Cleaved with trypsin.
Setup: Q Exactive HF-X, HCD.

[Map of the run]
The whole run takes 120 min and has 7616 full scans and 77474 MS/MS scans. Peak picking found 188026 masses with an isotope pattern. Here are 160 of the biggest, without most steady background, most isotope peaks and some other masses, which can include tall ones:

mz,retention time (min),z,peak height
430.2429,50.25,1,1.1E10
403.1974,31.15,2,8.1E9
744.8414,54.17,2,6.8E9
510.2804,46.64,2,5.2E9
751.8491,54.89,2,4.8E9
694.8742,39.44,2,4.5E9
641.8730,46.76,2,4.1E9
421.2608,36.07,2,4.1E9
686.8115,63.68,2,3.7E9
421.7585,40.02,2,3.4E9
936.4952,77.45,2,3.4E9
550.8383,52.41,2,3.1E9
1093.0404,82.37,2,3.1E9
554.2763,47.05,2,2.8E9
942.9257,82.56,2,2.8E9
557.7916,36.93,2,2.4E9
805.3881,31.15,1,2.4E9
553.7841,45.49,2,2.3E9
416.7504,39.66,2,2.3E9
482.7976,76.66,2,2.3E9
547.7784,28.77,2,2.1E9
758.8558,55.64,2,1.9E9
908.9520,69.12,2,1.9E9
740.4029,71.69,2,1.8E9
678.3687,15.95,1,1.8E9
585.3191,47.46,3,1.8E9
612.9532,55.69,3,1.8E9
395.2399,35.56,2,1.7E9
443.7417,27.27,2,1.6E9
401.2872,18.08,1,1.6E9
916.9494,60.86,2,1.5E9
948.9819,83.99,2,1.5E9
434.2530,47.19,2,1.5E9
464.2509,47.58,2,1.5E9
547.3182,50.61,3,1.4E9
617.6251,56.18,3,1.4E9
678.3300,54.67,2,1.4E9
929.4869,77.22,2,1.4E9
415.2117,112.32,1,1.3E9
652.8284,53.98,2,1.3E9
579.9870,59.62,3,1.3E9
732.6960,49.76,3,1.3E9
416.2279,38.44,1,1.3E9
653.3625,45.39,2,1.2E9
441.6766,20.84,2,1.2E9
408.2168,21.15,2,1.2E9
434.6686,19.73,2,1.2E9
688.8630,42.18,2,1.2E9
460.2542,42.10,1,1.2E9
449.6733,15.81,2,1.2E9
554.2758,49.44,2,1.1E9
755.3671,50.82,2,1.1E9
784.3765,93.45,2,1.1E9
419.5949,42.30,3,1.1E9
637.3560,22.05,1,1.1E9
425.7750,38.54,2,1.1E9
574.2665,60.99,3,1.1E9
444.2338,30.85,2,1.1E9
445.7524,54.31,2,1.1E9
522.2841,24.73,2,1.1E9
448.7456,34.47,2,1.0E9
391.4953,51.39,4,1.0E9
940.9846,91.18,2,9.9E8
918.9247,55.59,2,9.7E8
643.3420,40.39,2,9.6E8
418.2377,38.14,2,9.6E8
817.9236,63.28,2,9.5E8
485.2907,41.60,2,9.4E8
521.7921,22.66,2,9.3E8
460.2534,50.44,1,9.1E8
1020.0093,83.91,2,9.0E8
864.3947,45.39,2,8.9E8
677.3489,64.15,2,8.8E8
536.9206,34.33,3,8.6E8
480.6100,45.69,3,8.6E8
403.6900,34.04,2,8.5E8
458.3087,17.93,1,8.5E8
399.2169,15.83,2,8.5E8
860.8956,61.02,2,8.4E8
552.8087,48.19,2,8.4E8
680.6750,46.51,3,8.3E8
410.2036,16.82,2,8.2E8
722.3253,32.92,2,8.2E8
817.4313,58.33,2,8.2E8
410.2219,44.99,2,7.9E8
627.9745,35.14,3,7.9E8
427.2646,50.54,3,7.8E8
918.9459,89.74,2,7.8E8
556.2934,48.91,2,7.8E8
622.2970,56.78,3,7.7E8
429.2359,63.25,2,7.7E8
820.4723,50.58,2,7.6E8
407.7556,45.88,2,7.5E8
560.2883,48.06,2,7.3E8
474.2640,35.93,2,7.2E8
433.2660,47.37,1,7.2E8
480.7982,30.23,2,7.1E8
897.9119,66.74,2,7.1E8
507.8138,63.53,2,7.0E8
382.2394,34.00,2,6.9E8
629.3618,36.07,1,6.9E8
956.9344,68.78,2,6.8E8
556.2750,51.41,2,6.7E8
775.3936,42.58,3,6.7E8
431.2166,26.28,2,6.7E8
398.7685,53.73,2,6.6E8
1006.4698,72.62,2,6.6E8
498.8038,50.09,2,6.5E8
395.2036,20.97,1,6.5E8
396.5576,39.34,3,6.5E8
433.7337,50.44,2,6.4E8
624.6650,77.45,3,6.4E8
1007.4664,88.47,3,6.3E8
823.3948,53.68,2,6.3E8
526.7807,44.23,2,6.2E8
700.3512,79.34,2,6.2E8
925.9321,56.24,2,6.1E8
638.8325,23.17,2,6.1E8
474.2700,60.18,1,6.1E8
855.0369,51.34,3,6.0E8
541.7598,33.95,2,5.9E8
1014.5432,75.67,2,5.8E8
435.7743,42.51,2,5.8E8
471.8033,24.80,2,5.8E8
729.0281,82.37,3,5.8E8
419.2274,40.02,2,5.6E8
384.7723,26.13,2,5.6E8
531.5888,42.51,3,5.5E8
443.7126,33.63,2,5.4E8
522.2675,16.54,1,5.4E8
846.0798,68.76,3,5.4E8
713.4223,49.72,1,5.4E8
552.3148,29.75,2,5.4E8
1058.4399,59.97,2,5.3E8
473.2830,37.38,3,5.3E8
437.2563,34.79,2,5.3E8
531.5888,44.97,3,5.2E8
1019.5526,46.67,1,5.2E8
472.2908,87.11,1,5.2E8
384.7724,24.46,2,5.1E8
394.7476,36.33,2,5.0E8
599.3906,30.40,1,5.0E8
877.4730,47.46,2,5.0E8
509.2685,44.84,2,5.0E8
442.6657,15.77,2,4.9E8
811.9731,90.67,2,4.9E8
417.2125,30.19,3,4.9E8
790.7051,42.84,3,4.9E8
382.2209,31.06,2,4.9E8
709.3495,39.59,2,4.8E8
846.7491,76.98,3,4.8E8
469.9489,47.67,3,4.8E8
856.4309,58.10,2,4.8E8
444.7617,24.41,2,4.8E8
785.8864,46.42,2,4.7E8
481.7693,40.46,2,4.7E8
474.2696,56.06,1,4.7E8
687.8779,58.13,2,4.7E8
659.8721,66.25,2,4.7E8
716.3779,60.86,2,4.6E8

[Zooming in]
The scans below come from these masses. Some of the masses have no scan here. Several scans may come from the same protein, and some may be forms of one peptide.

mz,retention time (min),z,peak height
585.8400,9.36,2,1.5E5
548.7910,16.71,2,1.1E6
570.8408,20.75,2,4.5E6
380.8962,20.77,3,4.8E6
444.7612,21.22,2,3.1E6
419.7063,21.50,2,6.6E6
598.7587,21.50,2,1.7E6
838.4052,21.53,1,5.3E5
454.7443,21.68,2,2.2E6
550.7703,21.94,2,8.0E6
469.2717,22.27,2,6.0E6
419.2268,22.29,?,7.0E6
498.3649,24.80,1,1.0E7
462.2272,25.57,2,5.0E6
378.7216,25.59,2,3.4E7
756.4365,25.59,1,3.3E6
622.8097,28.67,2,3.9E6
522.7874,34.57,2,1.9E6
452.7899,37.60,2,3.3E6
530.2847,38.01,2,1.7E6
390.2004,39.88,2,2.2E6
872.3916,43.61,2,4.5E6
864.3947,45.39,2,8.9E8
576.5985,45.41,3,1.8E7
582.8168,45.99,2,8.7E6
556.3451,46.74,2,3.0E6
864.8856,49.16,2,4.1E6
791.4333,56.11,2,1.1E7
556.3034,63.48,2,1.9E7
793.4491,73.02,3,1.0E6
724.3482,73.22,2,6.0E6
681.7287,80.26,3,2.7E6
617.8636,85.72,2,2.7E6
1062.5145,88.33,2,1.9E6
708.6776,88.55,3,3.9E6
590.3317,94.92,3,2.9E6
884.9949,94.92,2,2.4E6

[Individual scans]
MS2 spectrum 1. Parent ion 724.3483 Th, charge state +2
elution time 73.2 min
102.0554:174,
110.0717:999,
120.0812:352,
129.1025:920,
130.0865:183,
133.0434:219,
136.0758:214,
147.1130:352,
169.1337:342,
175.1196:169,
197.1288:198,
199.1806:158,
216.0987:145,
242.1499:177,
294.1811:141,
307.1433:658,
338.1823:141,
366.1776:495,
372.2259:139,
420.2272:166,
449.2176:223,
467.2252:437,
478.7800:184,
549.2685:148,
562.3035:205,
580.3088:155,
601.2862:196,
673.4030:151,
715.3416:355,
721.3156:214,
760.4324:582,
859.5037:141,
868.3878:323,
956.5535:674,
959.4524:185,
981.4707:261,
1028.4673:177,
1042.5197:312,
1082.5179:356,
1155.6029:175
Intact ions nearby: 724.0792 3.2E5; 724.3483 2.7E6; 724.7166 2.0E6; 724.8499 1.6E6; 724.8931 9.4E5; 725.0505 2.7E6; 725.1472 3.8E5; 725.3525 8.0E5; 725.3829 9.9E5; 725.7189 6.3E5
Putative peptide: QRMEHWLEYR
P(correct): 0.40
Could also be: anything else, 0.60
Interpreted peaks: 102.0554 -> immonium E, 110.0717 -> immonium H, 136.0758 -> immonium Y, 175.1196 -> y1, 338.1823 -> y2, 449.2176 -> y3-H2O, 467.2252 -> y3, 562.3035 -> y4-H2O, 580.3088 -> y4, 715.3416 -> p-H2O(2+), 868.3878 -> b6, 981.4707 -> b7
Likely interfering peptide: LQAM[+15.9949]IEAGEVGTPVSAVLQSR (3+, m/z 724.72): 242.1499 -> b2, 673.4030 -> y6, 760.4324 -> y7, 859.5037 -> y8, 956.5535 -> y9, 959.4524 -> b9

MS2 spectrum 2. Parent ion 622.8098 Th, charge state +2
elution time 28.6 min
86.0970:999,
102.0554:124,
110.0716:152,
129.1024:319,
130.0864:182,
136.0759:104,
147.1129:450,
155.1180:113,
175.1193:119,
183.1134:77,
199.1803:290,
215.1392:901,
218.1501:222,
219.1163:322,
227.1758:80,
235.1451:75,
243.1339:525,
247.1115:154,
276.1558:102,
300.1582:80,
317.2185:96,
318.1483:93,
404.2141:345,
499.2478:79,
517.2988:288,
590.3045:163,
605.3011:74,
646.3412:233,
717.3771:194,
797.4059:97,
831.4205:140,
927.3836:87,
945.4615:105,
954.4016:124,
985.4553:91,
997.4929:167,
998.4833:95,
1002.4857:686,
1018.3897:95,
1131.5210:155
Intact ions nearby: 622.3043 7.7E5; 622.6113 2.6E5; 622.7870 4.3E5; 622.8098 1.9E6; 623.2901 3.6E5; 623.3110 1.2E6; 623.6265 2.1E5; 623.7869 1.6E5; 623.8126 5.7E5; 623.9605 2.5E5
Putative peptide: LEGNNAELGAEK
P(correct): 0.99
Interpreted peaks: 86.0970 -> immonium L/I, 102.0554 -> immonium E, 129.1024 -> y1-H2O, 130.0864 -> y1-NH3, 147.1129 -> y1, 215.1392 -> a2, 243.1339 -> b2, 276.1558 -> y2, 300.1582 -> b3, 404.2141 -> y4, 517.2988 -> y5, 646.3412 -> y6, 717.3771 -> y7, 831.4205 -> y8, 945.4615 -> y9, 985.4553 -> y10-NH3, 1002.4857 -> y10, 1131.5210 -> y11

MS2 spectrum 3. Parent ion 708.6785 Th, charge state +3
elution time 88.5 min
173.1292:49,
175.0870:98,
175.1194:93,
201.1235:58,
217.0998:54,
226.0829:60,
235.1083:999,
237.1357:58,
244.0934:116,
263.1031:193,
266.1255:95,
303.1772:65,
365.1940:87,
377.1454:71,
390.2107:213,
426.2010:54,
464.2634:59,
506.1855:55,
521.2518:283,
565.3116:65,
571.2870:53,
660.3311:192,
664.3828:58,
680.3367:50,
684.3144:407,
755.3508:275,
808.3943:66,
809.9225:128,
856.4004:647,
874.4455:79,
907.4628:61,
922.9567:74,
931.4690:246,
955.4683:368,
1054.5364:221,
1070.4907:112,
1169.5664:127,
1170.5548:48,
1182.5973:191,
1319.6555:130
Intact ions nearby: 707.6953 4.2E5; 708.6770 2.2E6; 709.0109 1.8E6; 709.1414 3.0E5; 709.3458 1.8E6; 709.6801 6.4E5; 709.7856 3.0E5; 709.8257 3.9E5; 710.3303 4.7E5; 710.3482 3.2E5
Putative peptide: unidentified

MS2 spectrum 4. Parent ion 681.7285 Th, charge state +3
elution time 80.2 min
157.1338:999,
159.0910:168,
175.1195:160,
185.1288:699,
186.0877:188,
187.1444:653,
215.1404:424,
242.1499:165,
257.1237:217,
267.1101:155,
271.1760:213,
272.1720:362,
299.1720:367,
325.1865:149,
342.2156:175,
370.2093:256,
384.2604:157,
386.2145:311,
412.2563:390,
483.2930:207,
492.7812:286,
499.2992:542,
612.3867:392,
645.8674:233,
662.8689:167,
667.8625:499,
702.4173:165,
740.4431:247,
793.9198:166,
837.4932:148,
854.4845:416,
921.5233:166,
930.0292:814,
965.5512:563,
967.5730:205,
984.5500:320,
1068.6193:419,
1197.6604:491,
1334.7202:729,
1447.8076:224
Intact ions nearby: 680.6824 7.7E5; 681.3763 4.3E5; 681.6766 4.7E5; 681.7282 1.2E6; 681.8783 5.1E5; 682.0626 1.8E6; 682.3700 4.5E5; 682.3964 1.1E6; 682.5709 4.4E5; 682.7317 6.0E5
Putative peptide: LAGGAILIHETLNQIINPR
P(correct): 0.99
Interpreted peaks: 157.1338 -> a2, 175.1195 -> y1, 185.1288 -> b2, 186.0877 -> int(AGG), 187.1444 -> int(TL-CO), 215.1404 -> int(TL), 242.1499 -> b3, 257.1237 -> int(AGGA), 267.1101 -> int(HE), 271.1760 -> a4, 272.1720 -> y2, 299.1720 -> b4, 325.1865 -> int(INP), 342.2156 -> a5, 370.2093 -> b5, 386.2145 -> y3, 483.2930 -> b6, 499.2992 -> y4, 612.3867 -> y5, 667.8625 -> y11(2+), 740.4431 -> y6, 837.4932 -> y14(2+), 854.4845 -> y7, 921.5233 -> y17-NH3(2+), 930.0292 -> y17(2+), 965.5512 -> y18(2+), 967.5730 -> y8, 1068.6193 -> y9, 1197.6604 -> y10, 1334.7202 -> y11, 1447.8076 -> y12

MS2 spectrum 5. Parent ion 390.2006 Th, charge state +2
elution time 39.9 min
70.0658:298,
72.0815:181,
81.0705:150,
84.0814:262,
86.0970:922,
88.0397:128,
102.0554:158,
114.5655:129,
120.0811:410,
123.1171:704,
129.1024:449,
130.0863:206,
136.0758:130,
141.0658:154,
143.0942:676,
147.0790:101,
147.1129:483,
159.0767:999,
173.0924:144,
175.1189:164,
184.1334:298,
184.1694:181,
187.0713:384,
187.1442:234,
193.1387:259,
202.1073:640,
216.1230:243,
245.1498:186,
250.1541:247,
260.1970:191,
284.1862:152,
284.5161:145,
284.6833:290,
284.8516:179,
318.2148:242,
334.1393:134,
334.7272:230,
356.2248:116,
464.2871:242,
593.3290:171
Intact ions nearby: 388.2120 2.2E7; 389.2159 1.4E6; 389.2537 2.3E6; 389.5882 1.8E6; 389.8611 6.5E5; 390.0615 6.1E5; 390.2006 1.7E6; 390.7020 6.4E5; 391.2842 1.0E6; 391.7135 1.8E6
Putative peptide: DAEGFIK
P(correct): 0.90
Interpreted peaks: 84.0814 -> immonium K-NH3, 86.0970 -> immonium L/I, 88.0397 -> a1, 102.0554 -> immonium E, 120.0811 -> immonium F, 129.1024 -> y1-H2O, 130.0863 -> y1-NH3, 147.1129 -> y1, 159.0767 -> a2, 187.0713 -> b2, 260.1970 -> y2, 334.1393 -> int(EGF), 464.2871 -> y4, 593.3290 -> y5

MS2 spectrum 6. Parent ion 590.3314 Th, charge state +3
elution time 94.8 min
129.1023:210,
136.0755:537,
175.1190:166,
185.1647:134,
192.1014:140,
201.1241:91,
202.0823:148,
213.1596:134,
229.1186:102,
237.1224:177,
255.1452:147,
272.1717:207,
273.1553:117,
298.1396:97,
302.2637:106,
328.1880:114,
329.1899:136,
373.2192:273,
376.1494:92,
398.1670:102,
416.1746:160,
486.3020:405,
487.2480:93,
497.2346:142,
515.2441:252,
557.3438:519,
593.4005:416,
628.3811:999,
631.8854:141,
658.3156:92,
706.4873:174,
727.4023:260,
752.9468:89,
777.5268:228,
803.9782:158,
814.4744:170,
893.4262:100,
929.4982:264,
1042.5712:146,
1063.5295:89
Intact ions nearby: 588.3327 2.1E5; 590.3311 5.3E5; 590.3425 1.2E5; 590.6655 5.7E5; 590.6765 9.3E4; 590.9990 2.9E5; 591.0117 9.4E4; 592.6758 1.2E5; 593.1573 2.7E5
Putative peptide: unassigned

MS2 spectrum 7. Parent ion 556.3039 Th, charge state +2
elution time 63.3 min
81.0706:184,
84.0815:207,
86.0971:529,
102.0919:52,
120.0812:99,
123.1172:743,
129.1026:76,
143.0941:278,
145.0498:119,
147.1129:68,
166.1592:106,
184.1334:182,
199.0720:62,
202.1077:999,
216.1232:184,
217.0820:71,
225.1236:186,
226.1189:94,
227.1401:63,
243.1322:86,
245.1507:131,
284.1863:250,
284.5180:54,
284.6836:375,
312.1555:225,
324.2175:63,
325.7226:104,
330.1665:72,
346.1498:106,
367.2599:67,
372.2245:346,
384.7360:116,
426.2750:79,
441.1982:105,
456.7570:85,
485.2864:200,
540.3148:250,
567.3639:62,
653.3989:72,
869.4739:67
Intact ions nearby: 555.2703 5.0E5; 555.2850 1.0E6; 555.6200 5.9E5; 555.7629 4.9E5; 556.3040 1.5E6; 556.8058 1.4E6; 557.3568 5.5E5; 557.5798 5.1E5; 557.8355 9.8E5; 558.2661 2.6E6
Putative peptide: not identified

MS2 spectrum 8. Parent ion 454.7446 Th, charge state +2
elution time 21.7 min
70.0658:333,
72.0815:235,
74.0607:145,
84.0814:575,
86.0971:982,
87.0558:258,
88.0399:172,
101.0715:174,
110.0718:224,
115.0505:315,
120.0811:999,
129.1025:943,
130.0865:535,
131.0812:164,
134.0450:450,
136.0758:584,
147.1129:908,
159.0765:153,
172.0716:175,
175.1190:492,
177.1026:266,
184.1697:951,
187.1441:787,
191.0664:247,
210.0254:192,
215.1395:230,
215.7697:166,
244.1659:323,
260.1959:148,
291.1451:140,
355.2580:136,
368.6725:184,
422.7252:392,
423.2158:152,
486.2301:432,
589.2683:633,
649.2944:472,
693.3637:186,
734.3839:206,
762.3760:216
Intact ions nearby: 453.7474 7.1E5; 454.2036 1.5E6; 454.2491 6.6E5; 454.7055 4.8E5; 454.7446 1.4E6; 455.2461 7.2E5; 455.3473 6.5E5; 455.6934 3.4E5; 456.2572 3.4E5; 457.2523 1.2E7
Putative peptide: RAEEYLK
P(correct): 0.60
Could also be: anything else, 0.40
Interpreted peaks: 84.0814 -> immonium K-NH3, 86.0971 -> immonium L/I, 129.1025 -> y1-H2O, 130.0865 -> y1-NH3, 136.0758 -> immonium Y, 147.1129 -> y1, 260.1959 -> y2, 486.2301 -> b4, 649.2944 -> b5, 734.3839 -> a6, 762.3760 -> b6

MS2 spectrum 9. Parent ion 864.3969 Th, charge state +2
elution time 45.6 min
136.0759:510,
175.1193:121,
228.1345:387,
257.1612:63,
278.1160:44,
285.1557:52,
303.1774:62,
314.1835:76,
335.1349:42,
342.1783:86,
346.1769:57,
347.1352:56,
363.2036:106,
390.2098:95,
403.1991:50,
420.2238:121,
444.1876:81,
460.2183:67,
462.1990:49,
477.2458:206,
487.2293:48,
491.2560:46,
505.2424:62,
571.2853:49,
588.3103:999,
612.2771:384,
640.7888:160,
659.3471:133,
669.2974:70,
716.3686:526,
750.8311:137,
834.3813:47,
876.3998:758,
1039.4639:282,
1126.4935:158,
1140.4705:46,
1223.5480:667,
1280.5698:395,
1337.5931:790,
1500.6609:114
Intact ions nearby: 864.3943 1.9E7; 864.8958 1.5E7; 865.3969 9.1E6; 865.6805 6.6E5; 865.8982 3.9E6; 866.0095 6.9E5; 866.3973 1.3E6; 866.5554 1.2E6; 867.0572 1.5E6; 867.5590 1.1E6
Putative peptide: GGLYGGPSYC[+57.0215]GAPTSQR
P(correct): 0.99
Interpreted peaks: 136.0759 -> immonium Y, 175.1193 -> y1, 228.1345 -> b3, 278.1160 -> int(YGG), 303.1774 -> y2, 390.2098 -> y3, 477.2458 -> a6, 487.2293 -> b6-H2O, 491.2560 -> y4, 505.2424 -> b6, 571.2853 -> y5-NH3, 588.3103 -> y5, 612.2771 -> y11(2+), 640.7888 -> y12(2+), 659.3471 -> y6, 669.2974 -> y13(2+), 716.3686 -> y7, 750.8311 -> y14(2+), 834.3813 -> b9-H2O, 876.3998 -> y8, 1039.4639 -> y9, 1126.4935 -> y10, 1140.4705 -> b12, 1223.5480 -> y11, 1280.5698 -> y12, 1337.5931 -> y13, 1500.6609 -> y14

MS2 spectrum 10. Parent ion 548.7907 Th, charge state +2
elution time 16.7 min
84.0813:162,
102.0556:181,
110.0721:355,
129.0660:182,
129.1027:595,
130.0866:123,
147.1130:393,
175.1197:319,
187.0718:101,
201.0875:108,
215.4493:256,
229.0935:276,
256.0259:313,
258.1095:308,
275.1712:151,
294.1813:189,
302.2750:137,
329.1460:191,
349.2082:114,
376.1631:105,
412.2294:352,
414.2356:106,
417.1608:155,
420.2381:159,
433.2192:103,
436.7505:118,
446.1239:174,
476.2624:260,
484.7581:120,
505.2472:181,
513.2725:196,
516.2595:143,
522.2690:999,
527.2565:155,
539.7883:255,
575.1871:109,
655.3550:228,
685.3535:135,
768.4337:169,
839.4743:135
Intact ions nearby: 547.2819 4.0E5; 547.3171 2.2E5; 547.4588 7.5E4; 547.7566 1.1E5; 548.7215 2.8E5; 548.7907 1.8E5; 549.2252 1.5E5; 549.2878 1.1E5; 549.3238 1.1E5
Putative peptide: AGEALKDHGAK
P(correct): 0.99
Interpreted peaks: 84.0813 -> immonium K-NH3, 102.0556 -> immonium E, 110.0721 -> immonium H, 129.0660 -> b2, 129.1027 -> y1-H2O, 130.0866 -> y1-NH3, 147.1130 -> y1, 187.0718 -> int(GE), 201.0875 -> int(EA), 258.1095 -> b3, 275.1712 -> y3, 329.1460 -> b4, 412.2294 -> y4, 420.2381 -> y8(2+), 484.7581 -> y9(2+), 513.2725 -> y10(2+), 527.2565 -> y5, 539.7883 -> p-H2O(2+), 655.3550 -> y6, 685.3535 -> b7, 768.4337 -> y7, 839.4743 -> y8

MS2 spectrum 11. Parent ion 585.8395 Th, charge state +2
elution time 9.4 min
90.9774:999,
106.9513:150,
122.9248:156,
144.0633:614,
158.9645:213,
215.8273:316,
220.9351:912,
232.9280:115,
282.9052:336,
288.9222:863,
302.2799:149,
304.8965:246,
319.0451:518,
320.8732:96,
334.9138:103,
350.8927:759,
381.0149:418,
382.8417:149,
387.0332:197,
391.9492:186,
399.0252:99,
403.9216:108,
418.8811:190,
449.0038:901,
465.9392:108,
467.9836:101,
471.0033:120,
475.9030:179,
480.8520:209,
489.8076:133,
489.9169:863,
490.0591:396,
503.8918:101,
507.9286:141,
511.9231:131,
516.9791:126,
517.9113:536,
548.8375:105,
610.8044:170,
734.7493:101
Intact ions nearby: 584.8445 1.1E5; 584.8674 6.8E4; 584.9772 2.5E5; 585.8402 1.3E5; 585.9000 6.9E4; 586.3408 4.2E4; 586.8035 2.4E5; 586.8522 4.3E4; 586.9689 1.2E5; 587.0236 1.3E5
Putative peptide: not identified

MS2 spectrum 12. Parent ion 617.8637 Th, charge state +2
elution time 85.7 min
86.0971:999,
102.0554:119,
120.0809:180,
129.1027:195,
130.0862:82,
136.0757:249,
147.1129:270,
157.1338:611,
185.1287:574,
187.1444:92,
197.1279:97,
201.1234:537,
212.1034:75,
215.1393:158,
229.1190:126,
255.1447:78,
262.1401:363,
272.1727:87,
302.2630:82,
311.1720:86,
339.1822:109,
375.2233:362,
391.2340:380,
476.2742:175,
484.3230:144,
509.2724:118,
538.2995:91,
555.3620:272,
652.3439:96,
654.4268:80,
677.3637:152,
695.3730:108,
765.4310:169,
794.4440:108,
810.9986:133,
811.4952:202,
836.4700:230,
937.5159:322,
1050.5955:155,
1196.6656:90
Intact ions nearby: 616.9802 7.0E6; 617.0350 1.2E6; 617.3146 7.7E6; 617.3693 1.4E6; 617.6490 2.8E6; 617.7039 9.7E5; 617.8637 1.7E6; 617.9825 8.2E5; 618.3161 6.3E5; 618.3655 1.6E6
Putative peptide: ALLTALNFPFK
P(correct): 0.99
Interpreted peaks: 86.0971 -> immonium L/I, 120.0809 -> immonium F, 129.1027 -> y1-H2O, 130.0862 -> y1-NH3, 147.1129 -> y1, 157.1338 -> a2, 185.1287 -> b2, 187.1444 -> int(LT-CO), 197.1279 -> int(LT-H2O), 215.1393 -> int(LT), 391.2340 -> y3, 538.2995 -> y4, 652.3439 -> y5, 765.4310 -> y6, 836.4700 -> y7, 937.5159 -> y8, 1050.5955 -> y9

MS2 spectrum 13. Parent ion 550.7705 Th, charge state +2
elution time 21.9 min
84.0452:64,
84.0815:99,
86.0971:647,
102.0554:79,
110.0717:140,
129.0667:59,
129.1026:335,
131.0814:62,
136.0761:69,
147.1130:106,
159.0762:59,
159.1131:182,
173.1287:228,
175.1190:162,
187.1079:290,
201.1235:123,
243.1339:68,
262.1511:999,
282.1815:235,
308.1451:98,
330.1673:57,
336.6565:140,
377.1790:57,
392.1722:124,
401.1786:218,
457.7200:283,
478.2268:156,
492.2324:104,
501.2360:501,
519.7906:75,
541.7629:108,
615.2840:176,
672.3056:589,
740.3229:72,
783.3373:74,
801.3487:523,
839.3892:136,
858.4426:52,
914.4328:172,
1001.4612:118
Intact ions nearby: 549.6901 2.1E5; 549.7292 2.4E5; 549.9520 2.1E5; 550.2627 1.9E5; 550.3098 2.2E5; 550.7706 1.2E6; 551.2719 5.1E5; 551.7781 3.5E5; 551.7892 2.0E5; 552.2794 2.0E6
Putative peptide: VSIEGHTDSR
P(correct): 0.99
Interpreted peaks: 84.0452 -> immonium E-H2O, 86.0971 -> immonium L/I, 102.0554 -> immonium E, 110.0717 -> immonium H, 159.1131 -> a2, 173.1287 -> int(SI-CO), 175.1190 -> y1, 187.1079 -> b2, 201.1235 -> int(SI), 243.1339 -> int(IE), 262.1511 -> y2, 282.1815 -> b3-H2O, 308.1451 -> y5(2+), 330.1673 -> int(SIE), 336.6565 -> y6(2+), 377.1790 -> y3, 392.1722 -> y7-H2O(2+), 401.1786 -> y7(2+), 457.7200 -> y8(2+), 478.2268 -> y4, 492.2324 -> y9-H2O(2+), 501.2360 -> y9(2+), 541.7629 -> p-H2O(2+), 615.2840 -> y5, 672.3056 -> y6, 783.3373 -> y7-H2O, 801.3487 -> y7, 839.3892 -> b8, 914.4328 -> y8, 1001.4612 -> y9

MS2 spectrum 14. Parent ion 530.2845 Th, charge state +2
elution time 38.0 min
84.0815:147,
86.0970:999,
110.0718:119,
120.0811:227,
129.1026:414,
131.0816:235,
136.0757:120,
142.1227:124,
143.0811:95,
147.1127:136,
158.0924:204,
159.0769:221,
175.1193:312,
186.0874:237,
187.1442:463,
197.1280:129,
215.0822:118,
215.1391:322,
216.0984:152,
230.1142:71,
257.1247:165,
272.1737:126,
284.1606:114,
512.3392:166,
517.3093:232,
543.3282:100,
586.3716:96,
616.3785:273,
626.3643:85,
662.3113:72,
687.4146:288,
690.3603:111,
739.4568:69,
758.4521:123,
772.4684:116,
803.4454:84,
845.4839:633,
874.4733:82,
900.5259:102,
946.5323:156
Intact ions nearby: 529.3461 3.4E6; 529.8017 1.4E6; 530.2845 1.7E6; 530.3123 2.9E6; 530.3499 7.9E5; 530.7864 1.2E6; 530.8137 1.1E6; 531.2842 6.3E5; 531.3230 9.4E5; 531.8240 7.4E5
Putative peptide: NAAIM[+15.9949]TGIPR
P(correct): 0.50
Could also be: NAALM[+15.9949]TGIPR, 0.50
Interpreted peaks (best match): 86.0970 -> immonium L/I, 158.0924 -> a2, 175.1193 -> y1, 186.0874 -> b2, 257.1247 -> b3, 272.1737 -> y2, 543.3282 -> y5, 626.3643 -> y6-CH4SO, 690.3603 -> y6, 803.4454 -> y7
Likely interfering peptide: SAGASVQLVAR (2+, m/z 529.80): 159.0769 -> b2, 216.0984 -> b3, 586.3716 -> y5, 772.4684 -> y7, 900.5259 -> y9

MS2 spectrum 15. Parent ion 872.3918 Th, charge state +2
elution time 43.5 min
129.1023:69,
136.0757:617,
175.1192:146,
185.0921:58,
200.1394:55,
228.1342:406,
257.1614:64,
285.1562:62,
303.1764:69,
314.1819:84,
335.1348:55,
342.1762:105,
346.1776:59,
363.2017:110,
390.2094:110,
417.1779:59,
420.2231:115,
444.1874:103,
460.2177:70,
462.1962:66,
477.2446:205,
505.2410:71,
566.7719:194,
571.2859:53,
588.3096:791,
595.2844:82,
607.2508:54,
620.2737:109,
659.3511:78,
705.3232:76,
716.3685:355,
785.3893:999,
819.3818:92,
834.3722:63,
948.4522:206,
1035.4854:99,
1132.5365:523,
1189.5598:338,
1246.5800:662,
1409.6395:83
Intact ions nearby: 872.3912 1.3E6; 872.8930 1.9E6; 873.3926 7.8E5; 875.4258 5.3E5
Relative to scan 9, this peptide measures about 15.99 Da heavier. The peaks in common include scan 9's b3, b6, y1, y2, y3, y5, y6 and y7. Moved by the same mass, divided by the ion's charge: that scan's y11(2+) to 620.2737.
Putative peptide: GGLYGGP[+15.9949]SYC[+57.0215]GAPTSQR
P(correct): 0.70
Could also be: anything else, 0.30
Interpreted peaks: 136.0757 -> immonium Y, 175.1192 -> y1, 200.1394 -> a3, 228.1342 -> b3, 303.1764 -> y2, 390.2094 -> y3, 477.2446 -> a6, 505.2410 -> b6, 571.2859 -> y5-NH3, 588.3096 -> y5, 620.2737 -> y11(2+), 659.3511 -> y6, 705.3232 -> b8, 716.3685 -> y7

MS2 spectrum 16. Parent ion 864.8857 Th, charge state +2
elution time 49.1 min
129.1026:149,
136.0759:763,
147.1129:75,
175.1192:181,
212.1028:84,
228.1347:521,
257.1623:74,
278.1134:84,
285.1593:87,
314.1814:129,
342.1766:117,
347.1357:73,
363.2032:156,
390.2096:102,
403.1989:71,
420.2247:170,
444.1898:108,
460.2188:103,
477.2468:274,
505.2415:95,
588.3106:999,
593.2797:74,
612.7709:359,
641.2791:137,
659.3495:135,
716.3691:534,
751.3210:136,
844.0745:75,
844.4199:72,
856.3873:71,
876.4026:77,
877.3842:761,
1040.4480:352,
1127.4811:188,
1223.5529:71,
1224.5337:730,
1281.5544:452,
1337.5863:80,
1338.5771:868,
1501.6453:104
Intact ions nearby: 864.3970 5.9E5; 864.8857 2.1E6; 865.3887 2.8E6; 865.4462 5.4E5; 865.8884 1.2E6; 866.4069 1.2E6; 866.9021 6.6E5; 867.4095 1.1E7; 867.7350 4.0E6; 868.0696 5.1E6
Putative peptide: no confident match

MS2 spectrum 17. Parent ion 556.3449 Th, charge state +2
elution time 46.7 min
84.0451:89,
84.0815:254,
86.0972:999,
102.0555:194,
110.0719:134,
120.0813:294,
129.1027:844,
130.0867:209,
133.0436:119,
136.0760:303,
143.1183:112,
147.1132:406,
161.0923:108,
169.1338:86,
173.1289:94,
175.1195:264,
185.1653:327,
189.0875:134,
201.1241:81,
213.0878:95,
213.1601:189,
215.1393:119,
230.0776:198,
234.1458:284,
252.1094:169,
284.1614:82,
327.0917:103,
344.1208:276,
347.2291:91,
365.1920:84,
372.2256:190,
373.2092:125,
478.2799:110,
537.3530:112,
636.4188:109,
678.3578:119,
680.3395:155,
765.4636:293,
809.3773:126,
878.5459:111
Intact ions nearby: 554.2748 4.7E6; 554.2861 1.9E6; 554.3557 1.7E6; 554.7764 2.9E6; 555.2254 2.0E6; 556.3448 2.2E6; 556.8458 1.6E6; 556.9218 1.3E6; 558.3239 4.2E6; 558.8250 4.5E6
Putative peptide: RLPGIVELSK
P(correct): 0.99
Interpreted peaks: 84.0451 -> immonium E-H2O, 84.0815 -> immonium K-NH3, 86.0972 -> immonium L/I, 102.0555 -> immonium E, 129.1027 -> y1-H2O, 130.0867 -> y1-NH3, 147.1132 -> y1, 234.1458 -> y2, 347.2291 -> y3, 537.3530 -> b5, 636.4188 -> b6, 765.4636 -> b7, 878.5459 -> b8

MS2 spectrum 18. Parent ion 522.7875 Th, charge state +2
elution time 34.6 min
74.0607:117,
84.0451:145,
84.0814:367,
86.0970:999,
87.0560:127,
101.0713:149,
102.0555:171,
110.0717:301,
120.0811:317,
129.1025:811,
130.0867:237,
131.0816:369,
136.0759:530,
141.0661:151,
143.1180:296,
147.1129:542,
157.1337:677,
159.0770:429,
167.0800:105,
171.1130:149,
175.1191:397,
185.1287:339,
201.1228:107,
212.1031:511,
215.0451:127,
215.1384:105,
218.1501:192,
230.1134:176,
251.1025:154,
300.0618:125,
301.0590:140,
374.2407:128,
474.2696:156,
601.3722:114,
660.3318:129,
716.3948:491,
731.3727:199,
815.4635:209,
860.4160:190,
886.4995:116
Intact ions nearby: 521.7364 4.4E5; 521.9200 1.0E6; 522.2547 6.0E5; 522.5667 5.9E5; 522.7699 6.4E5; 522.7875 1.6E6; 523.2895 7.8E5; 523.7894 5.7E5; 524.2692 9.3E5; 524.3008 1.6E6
Putative peptide: ASAVDNIQVK
P(correct): 0.99
Interpreted peaks: 84.0451 -> immonium Q-NH3, 84.0814 -> immonium K-NH3, 86.0970 -> immonium L/I, 87.0560 -> immonium N, 101.0713 -> immonium Q, 129.1025 -> y1-H2O, 130.0867 -> y1-NH3, 131.0816 -> a2, 141.0661 -> b2-H2O, 143.1180 -> int(AV-CO), 147.1129 -> y1, 159.0770 -> b2, 171.1130 -> int(AV), 212.1031 -> b3-H2O, 230.1134 -> b3, 374.2407 -> y3, 601.3722 -> y5, 716.3948 -> y6, 815.4635 -> y7, 886.4995 -> y8

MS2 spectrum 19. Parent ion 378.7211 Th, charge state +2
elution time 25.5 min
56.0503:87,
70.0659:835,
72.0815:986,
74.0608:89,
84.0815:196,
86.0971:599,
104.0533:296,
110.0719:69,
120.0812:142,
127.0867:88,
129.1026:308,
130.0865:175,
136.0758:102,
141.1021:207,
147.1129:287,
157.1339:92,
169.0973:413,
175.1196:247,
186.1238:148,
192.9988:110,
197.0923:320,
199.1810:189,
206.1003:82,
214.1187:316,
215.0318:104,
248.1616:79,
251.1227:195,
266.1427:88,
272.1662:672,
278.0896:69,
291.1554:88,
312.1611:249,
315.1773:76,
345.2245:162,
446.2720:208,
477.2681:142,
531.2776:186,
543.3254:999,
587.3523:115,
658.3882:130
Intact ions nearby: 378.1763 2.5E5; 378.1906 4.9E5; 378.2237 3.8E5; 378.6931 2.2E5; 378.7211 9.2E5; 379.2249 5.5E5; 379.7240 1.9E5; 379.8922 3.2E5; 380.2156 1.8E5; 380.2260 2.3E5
Putative peptide: VNPTGIR
P(correct): 0.90
Interpreted peaks: 70.0659 -> immonium P, 72.0815 -> immonium V, 74.0608 -> immonium T, 86.0971 -> immonium L/I, 175.1196 -> y1, 186.1238 -> a2, 197.0923 -> b2-NH3, 214.1187 -> b2, 272.1662 -> y5(2+), 345.2245 -> y3, 446.2720 -> y4, 543.3254 -> y5

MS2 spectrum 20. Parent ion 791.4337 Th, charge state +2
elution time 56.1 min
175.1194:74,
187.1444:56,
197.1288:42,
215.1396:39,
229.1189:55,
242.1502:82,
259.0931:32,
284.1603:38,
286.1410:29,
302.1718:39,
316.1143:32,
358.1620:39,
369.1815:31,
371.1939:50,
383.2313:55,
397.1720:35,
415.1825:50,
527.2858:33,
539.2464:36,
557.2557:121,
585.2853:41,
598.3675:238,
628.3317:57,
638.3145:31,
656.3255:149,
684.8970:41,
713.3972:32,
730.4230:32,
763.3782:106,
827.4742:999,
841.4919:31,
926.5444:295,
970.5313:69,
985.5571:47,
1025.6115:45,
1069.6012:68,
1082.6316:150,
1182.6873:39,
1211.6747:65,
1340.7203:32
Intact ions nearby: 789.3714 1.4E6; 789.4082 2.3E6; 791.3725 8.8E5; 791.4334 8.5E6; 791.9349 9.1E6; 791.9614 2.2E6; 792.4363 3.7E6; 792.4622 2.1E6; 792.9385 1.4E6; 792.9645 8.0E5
Putative peptide: AAVEEGVVPGGGTALVR
P(correct): 0.99
Interpreted peaks: 175.1194 -> y1, 197.1288 -> int(VP), 229.1189 -> int(VE), 242.1502 -> b3, 259.0931 -> int(EE), 286.1410 -> int(EGV), 316.1143 -> int(EEG), 358.1620 -> int(VEE), 371.1939 -> b4, 415.1825 -> int(VEEG), 539.2464 -> b6-H2O, 557.2557 -> b6, 598.3675 -> y6-H2O, 628.3317 -> a7, 638.3145 -> b7-H2O, 656.3255 -> b7, 713.3972 -> y8-NH3, 730.4230 -> y8, 827.4742 -> y9, 926.5444 -> y10, 1025.6115 -> y11, 1082.6316 -> y12, 1211.6747 -> y13, 1340.7203 -> y14
Likely interfering peptide: TISVLVEKDPGGLVR (2+, m/z 791.96): 215.1396 -> b2, 302.1718 -> b3, 841.4919 -> y8, 970.5313 -> y9, 985.5571 -> b9, 1069.6012 -> y10, 1182.6873 -> y11

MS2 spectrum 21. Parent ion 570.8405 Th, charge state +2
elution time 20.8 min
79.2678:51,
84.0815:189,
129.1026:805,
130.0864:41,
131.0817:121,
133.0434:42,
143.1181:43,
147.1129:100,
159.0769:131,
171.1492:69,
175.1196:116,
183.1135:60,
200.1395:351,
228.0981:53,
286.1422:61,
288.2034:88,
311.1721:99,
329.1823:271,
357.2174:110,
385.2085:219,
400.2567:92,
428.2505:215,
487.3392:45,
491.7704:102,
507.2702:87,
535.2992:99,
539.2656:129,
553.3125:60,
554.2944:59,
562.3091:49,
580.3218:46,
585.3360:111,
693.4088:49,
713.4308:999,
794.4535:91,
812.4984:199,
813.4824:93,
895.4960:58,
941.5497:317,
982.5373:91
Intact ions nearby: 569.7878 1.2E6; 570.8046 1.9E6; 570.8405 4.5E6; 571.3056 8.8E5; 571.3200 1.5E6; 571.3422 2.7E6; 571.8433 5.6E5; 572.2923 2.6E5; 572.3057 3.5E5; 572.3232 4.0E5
Putative peptide: AKEVPEAIRK
P(correct): 0.99
Interpreted peaks: 84.0815 -> immonium K-NH3, 129.1026 -> y1-H2O, 130.0864 -> y1-NH3, 147.1129 -> y1, 183.1135 -> b2-NH3, 200.1395 -> b2, 311.1721 -> b3-H2O, 329.1823 -> b3, 357.2174 -> y6(2+), 400.2567 -> a4, 428.2505 -> b4, 487.3392 -> y4, 713.4308 -> y6, 812.4984 -> y7, 941.5497 -> y8
Likely interfering peptide: ASSTTIRYNK (2+, m/z 570.80): 159.0769 -> b2, 580.3218 -> y4, 693.4088 -> y5, 794.4535 -> y6, 895.4960 -> y7, 982.5373 -> y8

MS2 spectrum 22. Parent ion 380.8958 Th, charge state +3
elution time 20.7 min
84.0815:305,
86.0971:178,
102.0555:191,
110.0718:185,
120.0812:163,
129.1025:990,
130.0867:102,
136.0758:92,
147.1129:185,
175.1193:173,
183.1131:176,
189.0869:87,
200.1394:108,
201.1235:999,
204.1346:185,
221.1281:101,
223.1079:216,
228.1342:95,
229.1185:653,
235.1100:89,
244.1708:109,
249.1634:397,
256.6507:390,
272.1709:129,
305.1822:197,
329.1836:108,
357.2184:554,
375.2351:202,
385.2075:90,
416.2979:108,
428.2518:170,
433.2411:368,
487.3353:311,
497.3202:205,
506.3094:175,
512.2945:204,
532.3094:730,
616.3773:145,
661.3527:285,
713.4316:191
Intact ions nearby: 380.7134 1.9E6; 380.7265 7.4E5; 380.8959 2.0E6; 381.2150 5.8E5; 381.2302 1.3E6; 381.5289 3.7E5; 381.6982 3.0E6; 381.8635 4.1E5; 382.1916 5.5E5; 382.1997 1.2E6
Same neutral mass as scan 21, at another charge and at about the same time. Recurring here: scan 21's b2, b3, b4, y1, y4, y6 and y6(2+).
Putative peptide: AKEVPEAIRK
P(correct): 0.99
Interpreted peaks: 84.0815 -> immonium K-NH3, 86.0971 -> immonium L/I, 102.0555 -> immonium E, 129.1025 -> y1-H2O, 130.0867 -> y1-NH3, 147.1129 -> y1, 183.1131 -> b2-NH3, 200.1394 -> b2, 244.1708 -> y4(2+), 329.1836 -> b3, 357.2184 -> y6(2+), 416.2979 -> y3, 428.2518 -> b4, 487.3353 -> y4, 616.3773 -> y5, 713.4316 -> y6
Likely interfering peptide: VEVGATGK (2+, m/z 380.71): 204.1346 -> y2, 229.1185 -> b2, 305.1822 -> y3, 385.2075 -> b4, 433.2411 -> y5, 532.3094 -> y6, 661.3527 -> y7

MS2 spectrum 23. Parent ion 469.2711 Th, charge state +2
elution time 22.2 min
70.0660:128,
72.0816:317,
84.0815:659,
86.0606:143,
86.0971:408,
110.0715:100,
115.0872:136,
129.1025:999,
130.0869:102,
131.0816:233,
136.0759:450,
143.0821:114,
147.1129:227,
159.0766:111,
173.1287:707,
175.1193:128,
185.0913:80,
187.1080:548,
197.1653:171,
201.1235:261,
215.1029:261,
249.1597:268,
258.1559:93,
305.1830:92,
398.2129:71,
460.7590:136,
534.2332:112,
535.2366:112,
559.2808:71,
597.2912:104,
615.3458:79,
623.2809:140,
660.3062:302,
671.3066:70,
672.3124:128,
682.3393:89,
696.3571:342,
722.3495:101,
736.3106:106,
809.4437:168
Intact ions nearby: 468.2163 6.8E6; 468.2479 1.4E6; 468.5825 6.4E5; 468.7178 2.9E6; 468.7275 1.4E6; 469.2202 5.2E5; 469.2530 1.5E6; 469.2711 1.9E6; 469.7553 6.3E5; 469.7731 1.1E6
Putative peptide: KIVEYGTK
P(correct): 0.99
Interpreted peaks: 72.0816 -> immonium V, 84.0815 -> immonium K-NH3, 86.0971 -> immonium L/I, 129.1025 -> y1-H2O, 130.0869 -> y1-NH3, 136.0759 -> immonium Y, 147.1129 -> y1, 305.1830 -> y3, 460.7590 -> p-NH3(2+), 597.2912 -> y5, 615.3458 -> b5-H2O, 696.3571 -> y6, 809.4437 -> y7

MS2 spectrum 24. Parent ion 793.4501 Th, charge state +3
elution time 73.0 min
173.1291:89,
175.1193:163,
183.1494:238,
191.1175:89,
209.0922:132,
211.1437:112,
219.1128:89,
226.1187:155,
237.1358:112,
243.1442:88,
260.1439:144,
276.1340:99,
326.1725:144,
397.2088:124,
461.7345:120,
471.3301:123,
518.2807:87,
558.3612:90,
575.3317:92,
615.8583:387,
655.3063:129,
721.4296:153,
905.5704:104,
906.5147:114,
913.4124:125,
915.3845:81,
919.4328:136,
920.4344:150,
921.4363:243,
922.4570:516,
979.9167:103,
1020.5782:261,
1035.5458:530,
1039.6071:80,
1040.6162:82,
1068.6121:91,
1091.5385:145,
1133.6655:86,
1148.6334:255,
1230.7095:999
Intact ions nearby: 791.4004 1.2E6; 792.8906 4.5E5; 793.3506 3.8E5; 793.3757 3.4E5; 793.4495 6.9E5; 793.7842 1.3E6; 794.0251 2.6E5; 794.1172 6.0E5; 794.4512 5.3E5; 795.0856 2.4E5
Putative peptide: NKPEDAPIGLIPIDAIYSPVKK
P(correct): 0.90
Interpreted peaks: 183.1494 -> int(PI-CO), 211.1437 -> int(PI), 226.1187 -> b2-NH3, 243.1442 -> b2, 326.1725 -> int(PID), 397.2088 -> int(DAPI), 461.7345 -> b9(2+), 471.3301 -> y4, 518.2807 -> b10(2+), 558.3612 -> y5, 615.8583 -> y11(2+), 655.3063 -> b6, 721.4296 -> y6, 922.4570 -> b9, 1020.5782 -> y9, 1035.5458 -> b10, 1068.6121 -> y20(2+), 1133.6655 -> y10, 1148.6334 -> b11, 1230.7095 -> y11

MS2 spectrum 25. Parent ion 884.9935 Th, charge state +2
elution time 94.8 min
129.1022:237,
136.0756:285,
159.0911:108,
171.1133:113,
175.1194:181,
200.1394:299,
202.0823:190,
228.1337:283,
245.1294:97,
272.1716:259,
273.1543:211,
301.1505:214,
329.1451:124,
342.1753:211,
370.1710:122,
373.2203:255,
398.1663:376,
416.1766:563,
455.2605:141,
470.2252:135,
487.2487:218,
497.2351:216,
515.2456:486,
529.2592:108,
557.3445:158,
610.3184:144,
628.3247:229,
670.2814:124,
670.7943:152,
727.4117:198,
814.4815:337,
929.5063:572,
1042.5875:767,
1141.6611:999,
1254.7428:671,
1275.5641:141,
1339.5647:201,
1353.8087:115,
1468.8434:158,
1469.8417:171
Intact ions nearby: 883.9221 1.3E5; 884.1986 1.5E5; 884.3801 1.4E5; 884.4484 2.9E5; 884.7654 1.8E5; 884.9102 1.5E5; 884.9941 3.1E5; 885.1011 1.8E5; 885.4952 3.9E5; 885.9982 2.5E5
Putative peptide: unassigned

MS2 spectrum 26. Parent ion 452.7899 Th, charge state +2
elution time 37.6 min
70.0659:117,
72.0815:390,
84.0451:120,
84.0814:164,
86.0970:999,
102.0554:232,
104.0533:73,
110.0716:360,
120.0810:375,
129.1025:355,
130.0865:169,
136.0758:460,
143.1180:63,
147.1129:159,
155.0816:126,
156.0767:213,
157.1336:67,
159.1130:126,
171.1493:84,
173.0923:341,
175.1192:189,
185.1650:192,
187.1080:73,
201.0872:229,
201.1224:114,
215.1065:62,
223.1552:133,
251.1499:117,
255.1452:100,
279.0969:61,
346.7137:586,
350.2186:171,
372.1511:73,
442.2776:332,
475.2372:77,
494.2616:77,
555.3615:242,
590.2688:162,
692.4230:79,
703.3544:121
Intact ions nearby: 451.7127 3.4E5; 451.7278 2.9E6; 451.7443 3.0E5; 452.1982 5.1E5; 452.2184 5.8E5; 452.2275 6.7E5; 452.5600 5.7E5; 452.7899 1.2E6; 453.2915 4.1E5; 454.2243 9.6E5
Putative peptide: LVHIAVPR
P(correct): 0.98
Interpreted peaks: 70.0659 -> immonium P, 72.0815 -> immonium V, 86.0970 -> immonium L/I, 110.0716 -> immonium H, 175.1192 -> y1, 185.1650 -> a2, 223.1552 -> int(HI-CO), 251.1499 -> int(HI), 255.1452 -> y2-NH3, 346.7137 -> y6(2+), 350.2186 -> b3, 442.2776 -> y4, 555.3615 -> y5, 692.4230 -> y6

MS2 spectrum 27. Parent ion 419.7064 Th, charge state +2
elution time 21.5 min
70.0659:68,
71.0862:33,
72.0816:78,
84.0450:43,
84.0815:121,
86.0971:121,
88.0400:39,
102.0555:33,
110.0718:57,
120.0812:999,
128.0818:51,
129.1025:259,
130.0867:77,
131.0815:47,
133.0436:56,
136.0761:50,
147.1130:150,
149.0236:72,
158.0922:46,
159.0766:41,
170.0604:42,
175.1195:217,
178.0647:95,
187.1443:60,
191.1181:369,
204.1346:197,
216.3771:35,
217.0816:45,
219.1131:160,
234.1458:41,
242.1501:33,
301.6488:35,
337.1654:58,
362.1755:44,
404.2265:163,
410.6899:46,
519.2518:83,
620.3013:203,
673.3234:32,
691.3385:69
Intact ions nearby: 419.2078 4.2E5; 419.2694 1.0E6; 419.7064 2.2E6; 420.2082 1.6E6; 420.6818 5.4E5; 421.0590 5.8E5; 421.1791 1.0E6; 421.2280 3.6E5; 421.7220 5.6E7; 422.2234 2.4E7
Putative peptide: FATDTQR
P(correct): 0.99
Interpreted peaks: 84.0450 -> immonium Q-NH3, 88.0400 -> immonium D, 120.0812 -> immonium F, 158.0922 -> y1-NH3, 175.1195 -> y1, 191.1181 -> a2, 217.0816 -> int(TD), 219.1131 -> b2, 301.6488 -> y5-H2O(2+), 337.1654 -> y6-H2O(2+), 404.2265 -> y3, 519.2518 -> y4, 620.3013 -> y5, 673.3234 -> y6-H2O, 691.3385 -> y6

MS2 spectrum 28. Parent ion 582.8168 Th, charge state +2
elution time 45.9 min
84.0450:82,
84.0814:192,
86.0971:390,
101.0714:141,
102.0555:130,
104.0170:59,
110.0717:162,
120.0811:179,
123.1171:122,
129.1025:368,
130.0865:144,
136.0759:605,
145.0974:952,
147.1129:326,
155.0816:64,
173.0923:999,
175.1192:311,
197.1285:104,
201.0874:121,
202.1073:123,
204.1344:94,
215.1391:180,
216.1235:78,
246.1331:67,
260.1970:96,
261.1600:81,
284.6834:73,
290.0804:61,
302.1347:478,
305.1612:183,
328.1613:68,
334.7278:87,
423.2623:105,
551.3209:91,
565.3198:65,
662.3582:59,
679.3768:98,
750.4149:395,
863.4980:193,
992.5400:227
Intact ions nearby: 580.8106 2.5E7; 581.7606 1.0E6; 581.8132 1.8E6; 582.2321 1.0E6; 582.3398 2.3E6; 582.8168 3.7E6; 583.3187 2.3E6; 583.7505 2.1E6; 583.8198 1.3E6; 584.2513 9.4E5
Putative peptide: TAEIAQQYLK
P(correct): 0.99
Interpreted peaks: 84.0450 -> immonium E-H2O, 84.0814 -> immonium K-NH3, 86.0971 -> immonium L/I, 101.0714 -> immonium Q, 102.0555 -> immonium E, 129.1025 -> y1-H2O, 130.0865 -> y1-NH3, 136.0759 -> immonium Y, 145.0974 -> a2, 147.1129 -> y1, 155.0816 -> b2-H2O, 173.0923 -> b2, 201.0874 -> int(AE), 260.1970 -> y2, 302.1347 -> b3, 328.1613 -> int(AQQ), 423.2623 -> y3, 551.3209 -> y4, 679.3768 -> y5, 750.4149 -> y6, 863.4980 -> y7, 992.5400 -> y8

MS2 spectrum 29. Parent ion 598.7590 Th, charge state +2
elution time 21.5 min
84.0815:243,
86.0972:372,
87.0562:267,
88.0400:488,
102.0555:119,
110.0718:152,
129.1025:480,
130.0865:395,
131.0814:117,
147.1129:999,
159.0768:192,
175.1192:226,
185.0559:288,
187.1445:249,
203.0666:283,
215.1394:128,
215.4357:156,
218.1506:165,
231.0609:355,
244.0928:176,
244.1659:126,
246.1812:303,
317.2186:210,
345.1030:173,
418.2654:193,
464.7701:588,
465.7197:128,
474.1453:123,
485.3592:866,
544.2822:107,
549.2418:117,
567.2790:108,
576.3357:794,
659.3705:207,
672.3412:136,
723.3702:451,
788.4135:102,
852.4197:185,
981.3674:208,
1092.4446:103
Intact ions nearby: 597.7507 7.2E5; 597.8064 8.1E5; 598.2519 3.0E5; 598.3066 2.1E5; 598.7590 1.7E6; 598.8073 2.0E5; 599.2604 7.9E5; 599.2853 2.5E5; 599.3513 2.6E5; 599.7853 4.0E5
Putative peptide: DDNEM[+15.9949]GTTAVK
P(correct): 0.99
Interpreted peaks: 84.0815 -> immonium K-NH3, 87.0562 -> immonium N, 88.0400 -> a1, 102.0555 -> immonium E, 129.1025 -> y1-H2O, 130.0865 -> y1-NH3, 131.0814 -> int(GT-CO), 147.1129 -> y1, 159.0768 -> int(GT), 203.0666 -> a2, 231.0609 -> b2, 244.0928 -> int(NE), 246.1812 -> y2, 317.2186 -> y3, 345.1030 -> b3, 418.2654 -> y4, 474.1453 -> b4, 576.3357 -> y6, 659.3705 -> y7-CH4SO, 723.3702 -> y7, 788.4135 -> y8-CH4SO, 852.4197 -> y8

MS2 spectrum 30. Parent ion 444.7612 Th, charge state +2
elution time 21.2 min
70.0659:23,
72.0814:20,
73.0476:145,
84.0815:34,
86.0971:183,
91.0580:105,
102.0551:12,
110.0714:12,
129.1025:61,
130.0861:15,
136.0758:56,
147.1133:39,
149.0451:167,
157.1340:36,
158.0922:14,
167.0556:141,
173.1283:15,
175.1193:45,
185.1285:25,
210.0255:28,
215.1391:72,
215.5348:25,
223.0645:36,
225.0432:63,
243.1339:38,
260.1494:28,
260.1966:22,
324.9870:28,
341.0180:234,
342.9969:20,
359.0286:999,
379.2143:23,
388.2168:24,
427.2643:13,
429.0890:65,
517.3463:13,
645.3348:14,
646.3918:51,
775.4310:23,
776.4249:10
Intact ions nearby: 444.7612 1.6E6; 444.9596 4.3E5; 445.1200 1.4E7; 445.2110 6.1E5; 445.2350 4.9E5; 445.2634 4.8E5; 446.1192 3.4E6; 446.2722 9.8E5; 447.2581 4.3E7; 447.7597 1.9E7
Putative peptide: IEETLRK
P(correct): 0.60
Could also be: anything else, 0.40
Interpreted peaks: 84.0815 -> immonium K-NH3, 86.0971 -> immonium L/I, 102.0551 -> immonium E, 129.1025 -> y1-H2O, 130.0861 -> y1-NH3, 147.1133 -> y1, 215.1391 -> a2, 243.1339 -> b2, 379.2143 -> y6-H2O(2+), 388.2168 -> y6(2+), 517.3463 -> y4, 646.3918 -> y5, 775.4310 -> y6

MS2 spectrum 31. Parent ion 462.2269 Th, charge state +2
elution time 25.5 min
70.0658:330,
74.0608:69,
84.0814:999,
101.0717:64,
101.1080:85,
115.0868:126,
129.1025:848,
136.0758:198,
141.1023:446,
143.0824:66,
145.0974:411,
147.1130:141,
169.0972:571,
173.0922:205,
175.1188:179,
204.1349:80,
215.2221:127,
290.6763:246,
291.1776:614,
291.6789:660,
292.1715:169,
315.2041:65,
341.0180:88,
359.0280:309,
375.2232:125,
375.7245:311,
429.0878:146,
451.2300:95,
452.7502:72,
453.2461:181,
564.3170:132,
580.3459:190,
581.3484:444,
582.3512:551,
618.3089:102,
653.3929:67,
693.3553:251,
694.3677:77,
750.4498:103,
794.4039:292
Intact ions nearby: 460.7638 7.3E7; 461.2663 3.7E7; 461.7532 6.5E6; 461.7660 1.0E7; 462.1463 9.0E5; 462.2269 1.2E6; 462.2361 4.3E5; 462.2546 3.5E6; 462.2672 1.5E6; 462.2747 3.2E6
Putative peptide: TEELEFR
P(correct): 0.80
Could also be: anything else, 0.20
Interpreted peaks: 74.0608 -> a1, 175.1188 -> y1, 451.2300 -> y3, 564.3170 -> y4, 693.3553 -> y5

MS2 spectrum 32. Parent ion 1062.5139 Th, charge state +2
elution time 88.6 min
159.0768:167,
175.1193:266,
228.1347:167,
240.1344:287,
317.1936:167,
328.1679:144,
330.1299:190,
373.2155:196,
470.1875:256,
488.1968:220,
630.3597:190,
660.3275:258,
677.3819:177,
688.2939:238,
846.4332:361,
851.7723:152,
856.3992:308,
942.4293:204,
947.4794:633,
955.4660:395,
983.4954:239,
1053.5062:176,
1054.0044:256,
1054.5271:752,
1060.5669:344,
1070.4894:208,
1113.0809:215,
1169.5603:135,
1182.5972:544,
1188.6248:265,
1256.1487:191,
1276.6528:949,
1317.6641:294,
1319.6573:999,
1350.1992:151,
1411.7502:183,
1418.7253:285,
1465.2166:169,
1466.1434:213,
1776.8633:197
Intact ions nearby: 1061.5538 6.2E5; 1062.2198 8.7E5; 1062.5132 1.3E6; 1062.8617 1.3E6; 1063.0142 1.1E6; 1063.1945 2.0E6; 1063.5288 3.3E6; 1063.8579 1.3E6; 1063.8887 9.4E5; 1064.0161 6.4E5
Putative peptide: unknown

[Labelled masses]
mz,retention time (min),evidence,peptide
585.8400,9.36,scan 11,no label
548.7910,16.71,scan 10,AGEALKDHGAK
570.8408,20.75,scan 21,AKEVPEAIRK
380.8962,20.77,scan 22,AKEVPEAIRK
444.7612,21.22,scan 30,IEETLRK (uncertain)
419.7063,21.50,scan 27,FATDTQR
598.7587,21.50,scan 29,DDNEM[+15.9949]GTTAVK
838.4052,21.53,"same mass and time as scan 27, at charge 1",FATDTQR
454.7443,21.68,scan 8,RAEEYLK (uncertain)
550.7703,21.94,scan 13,VSIEGHTDSR
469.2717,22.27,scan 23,KIVEYGTK
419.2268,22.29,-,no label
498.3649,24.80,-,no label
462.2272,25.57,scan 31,TEELEFR (uncertain)
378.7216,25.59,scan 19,VNPTGIR
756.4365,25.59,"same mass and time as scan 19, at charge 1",VNPTGIR
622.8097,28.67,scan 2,LEGNNAELGAEK
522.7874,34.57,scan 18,ASAVDNIQVK
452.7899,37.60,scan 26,LVHIAVPR
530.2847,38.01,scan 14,NAAIM[+15.9949]TGIPR (I or L uncertain)
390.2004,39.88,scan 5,DAEGFIK
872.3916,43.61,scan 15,GGLYGGP[+15.9949]SYC[+57.0215]GAPTSQR (uncertain)
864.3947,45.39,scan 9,GGLYGGPSYC[+57.0215]GAPTSQR
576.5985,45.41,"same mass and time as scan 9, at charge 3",GGLYGGPSYC[+57.0215]GAPTSQR
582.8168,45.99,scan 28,TAEIAQQYLK
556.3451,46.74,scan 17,RLPGIVELSK
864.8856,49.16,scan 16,no label
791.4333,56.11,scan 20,AAVEEGVVPGGGTALVR
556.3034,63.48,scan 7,no label
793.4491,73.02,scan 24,NKPEDAPIGLIPIDAIYSPVKK
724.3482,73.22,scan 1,QRMEHWLEYR (only a guess)
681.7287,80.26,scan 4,LAGGAILIHETLNQIINPR
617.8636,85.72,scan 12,ALLTALNFPFK
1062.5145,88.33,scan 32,no label
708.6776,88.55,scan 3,no label
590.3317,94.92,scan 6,no label
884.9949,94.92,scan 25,no label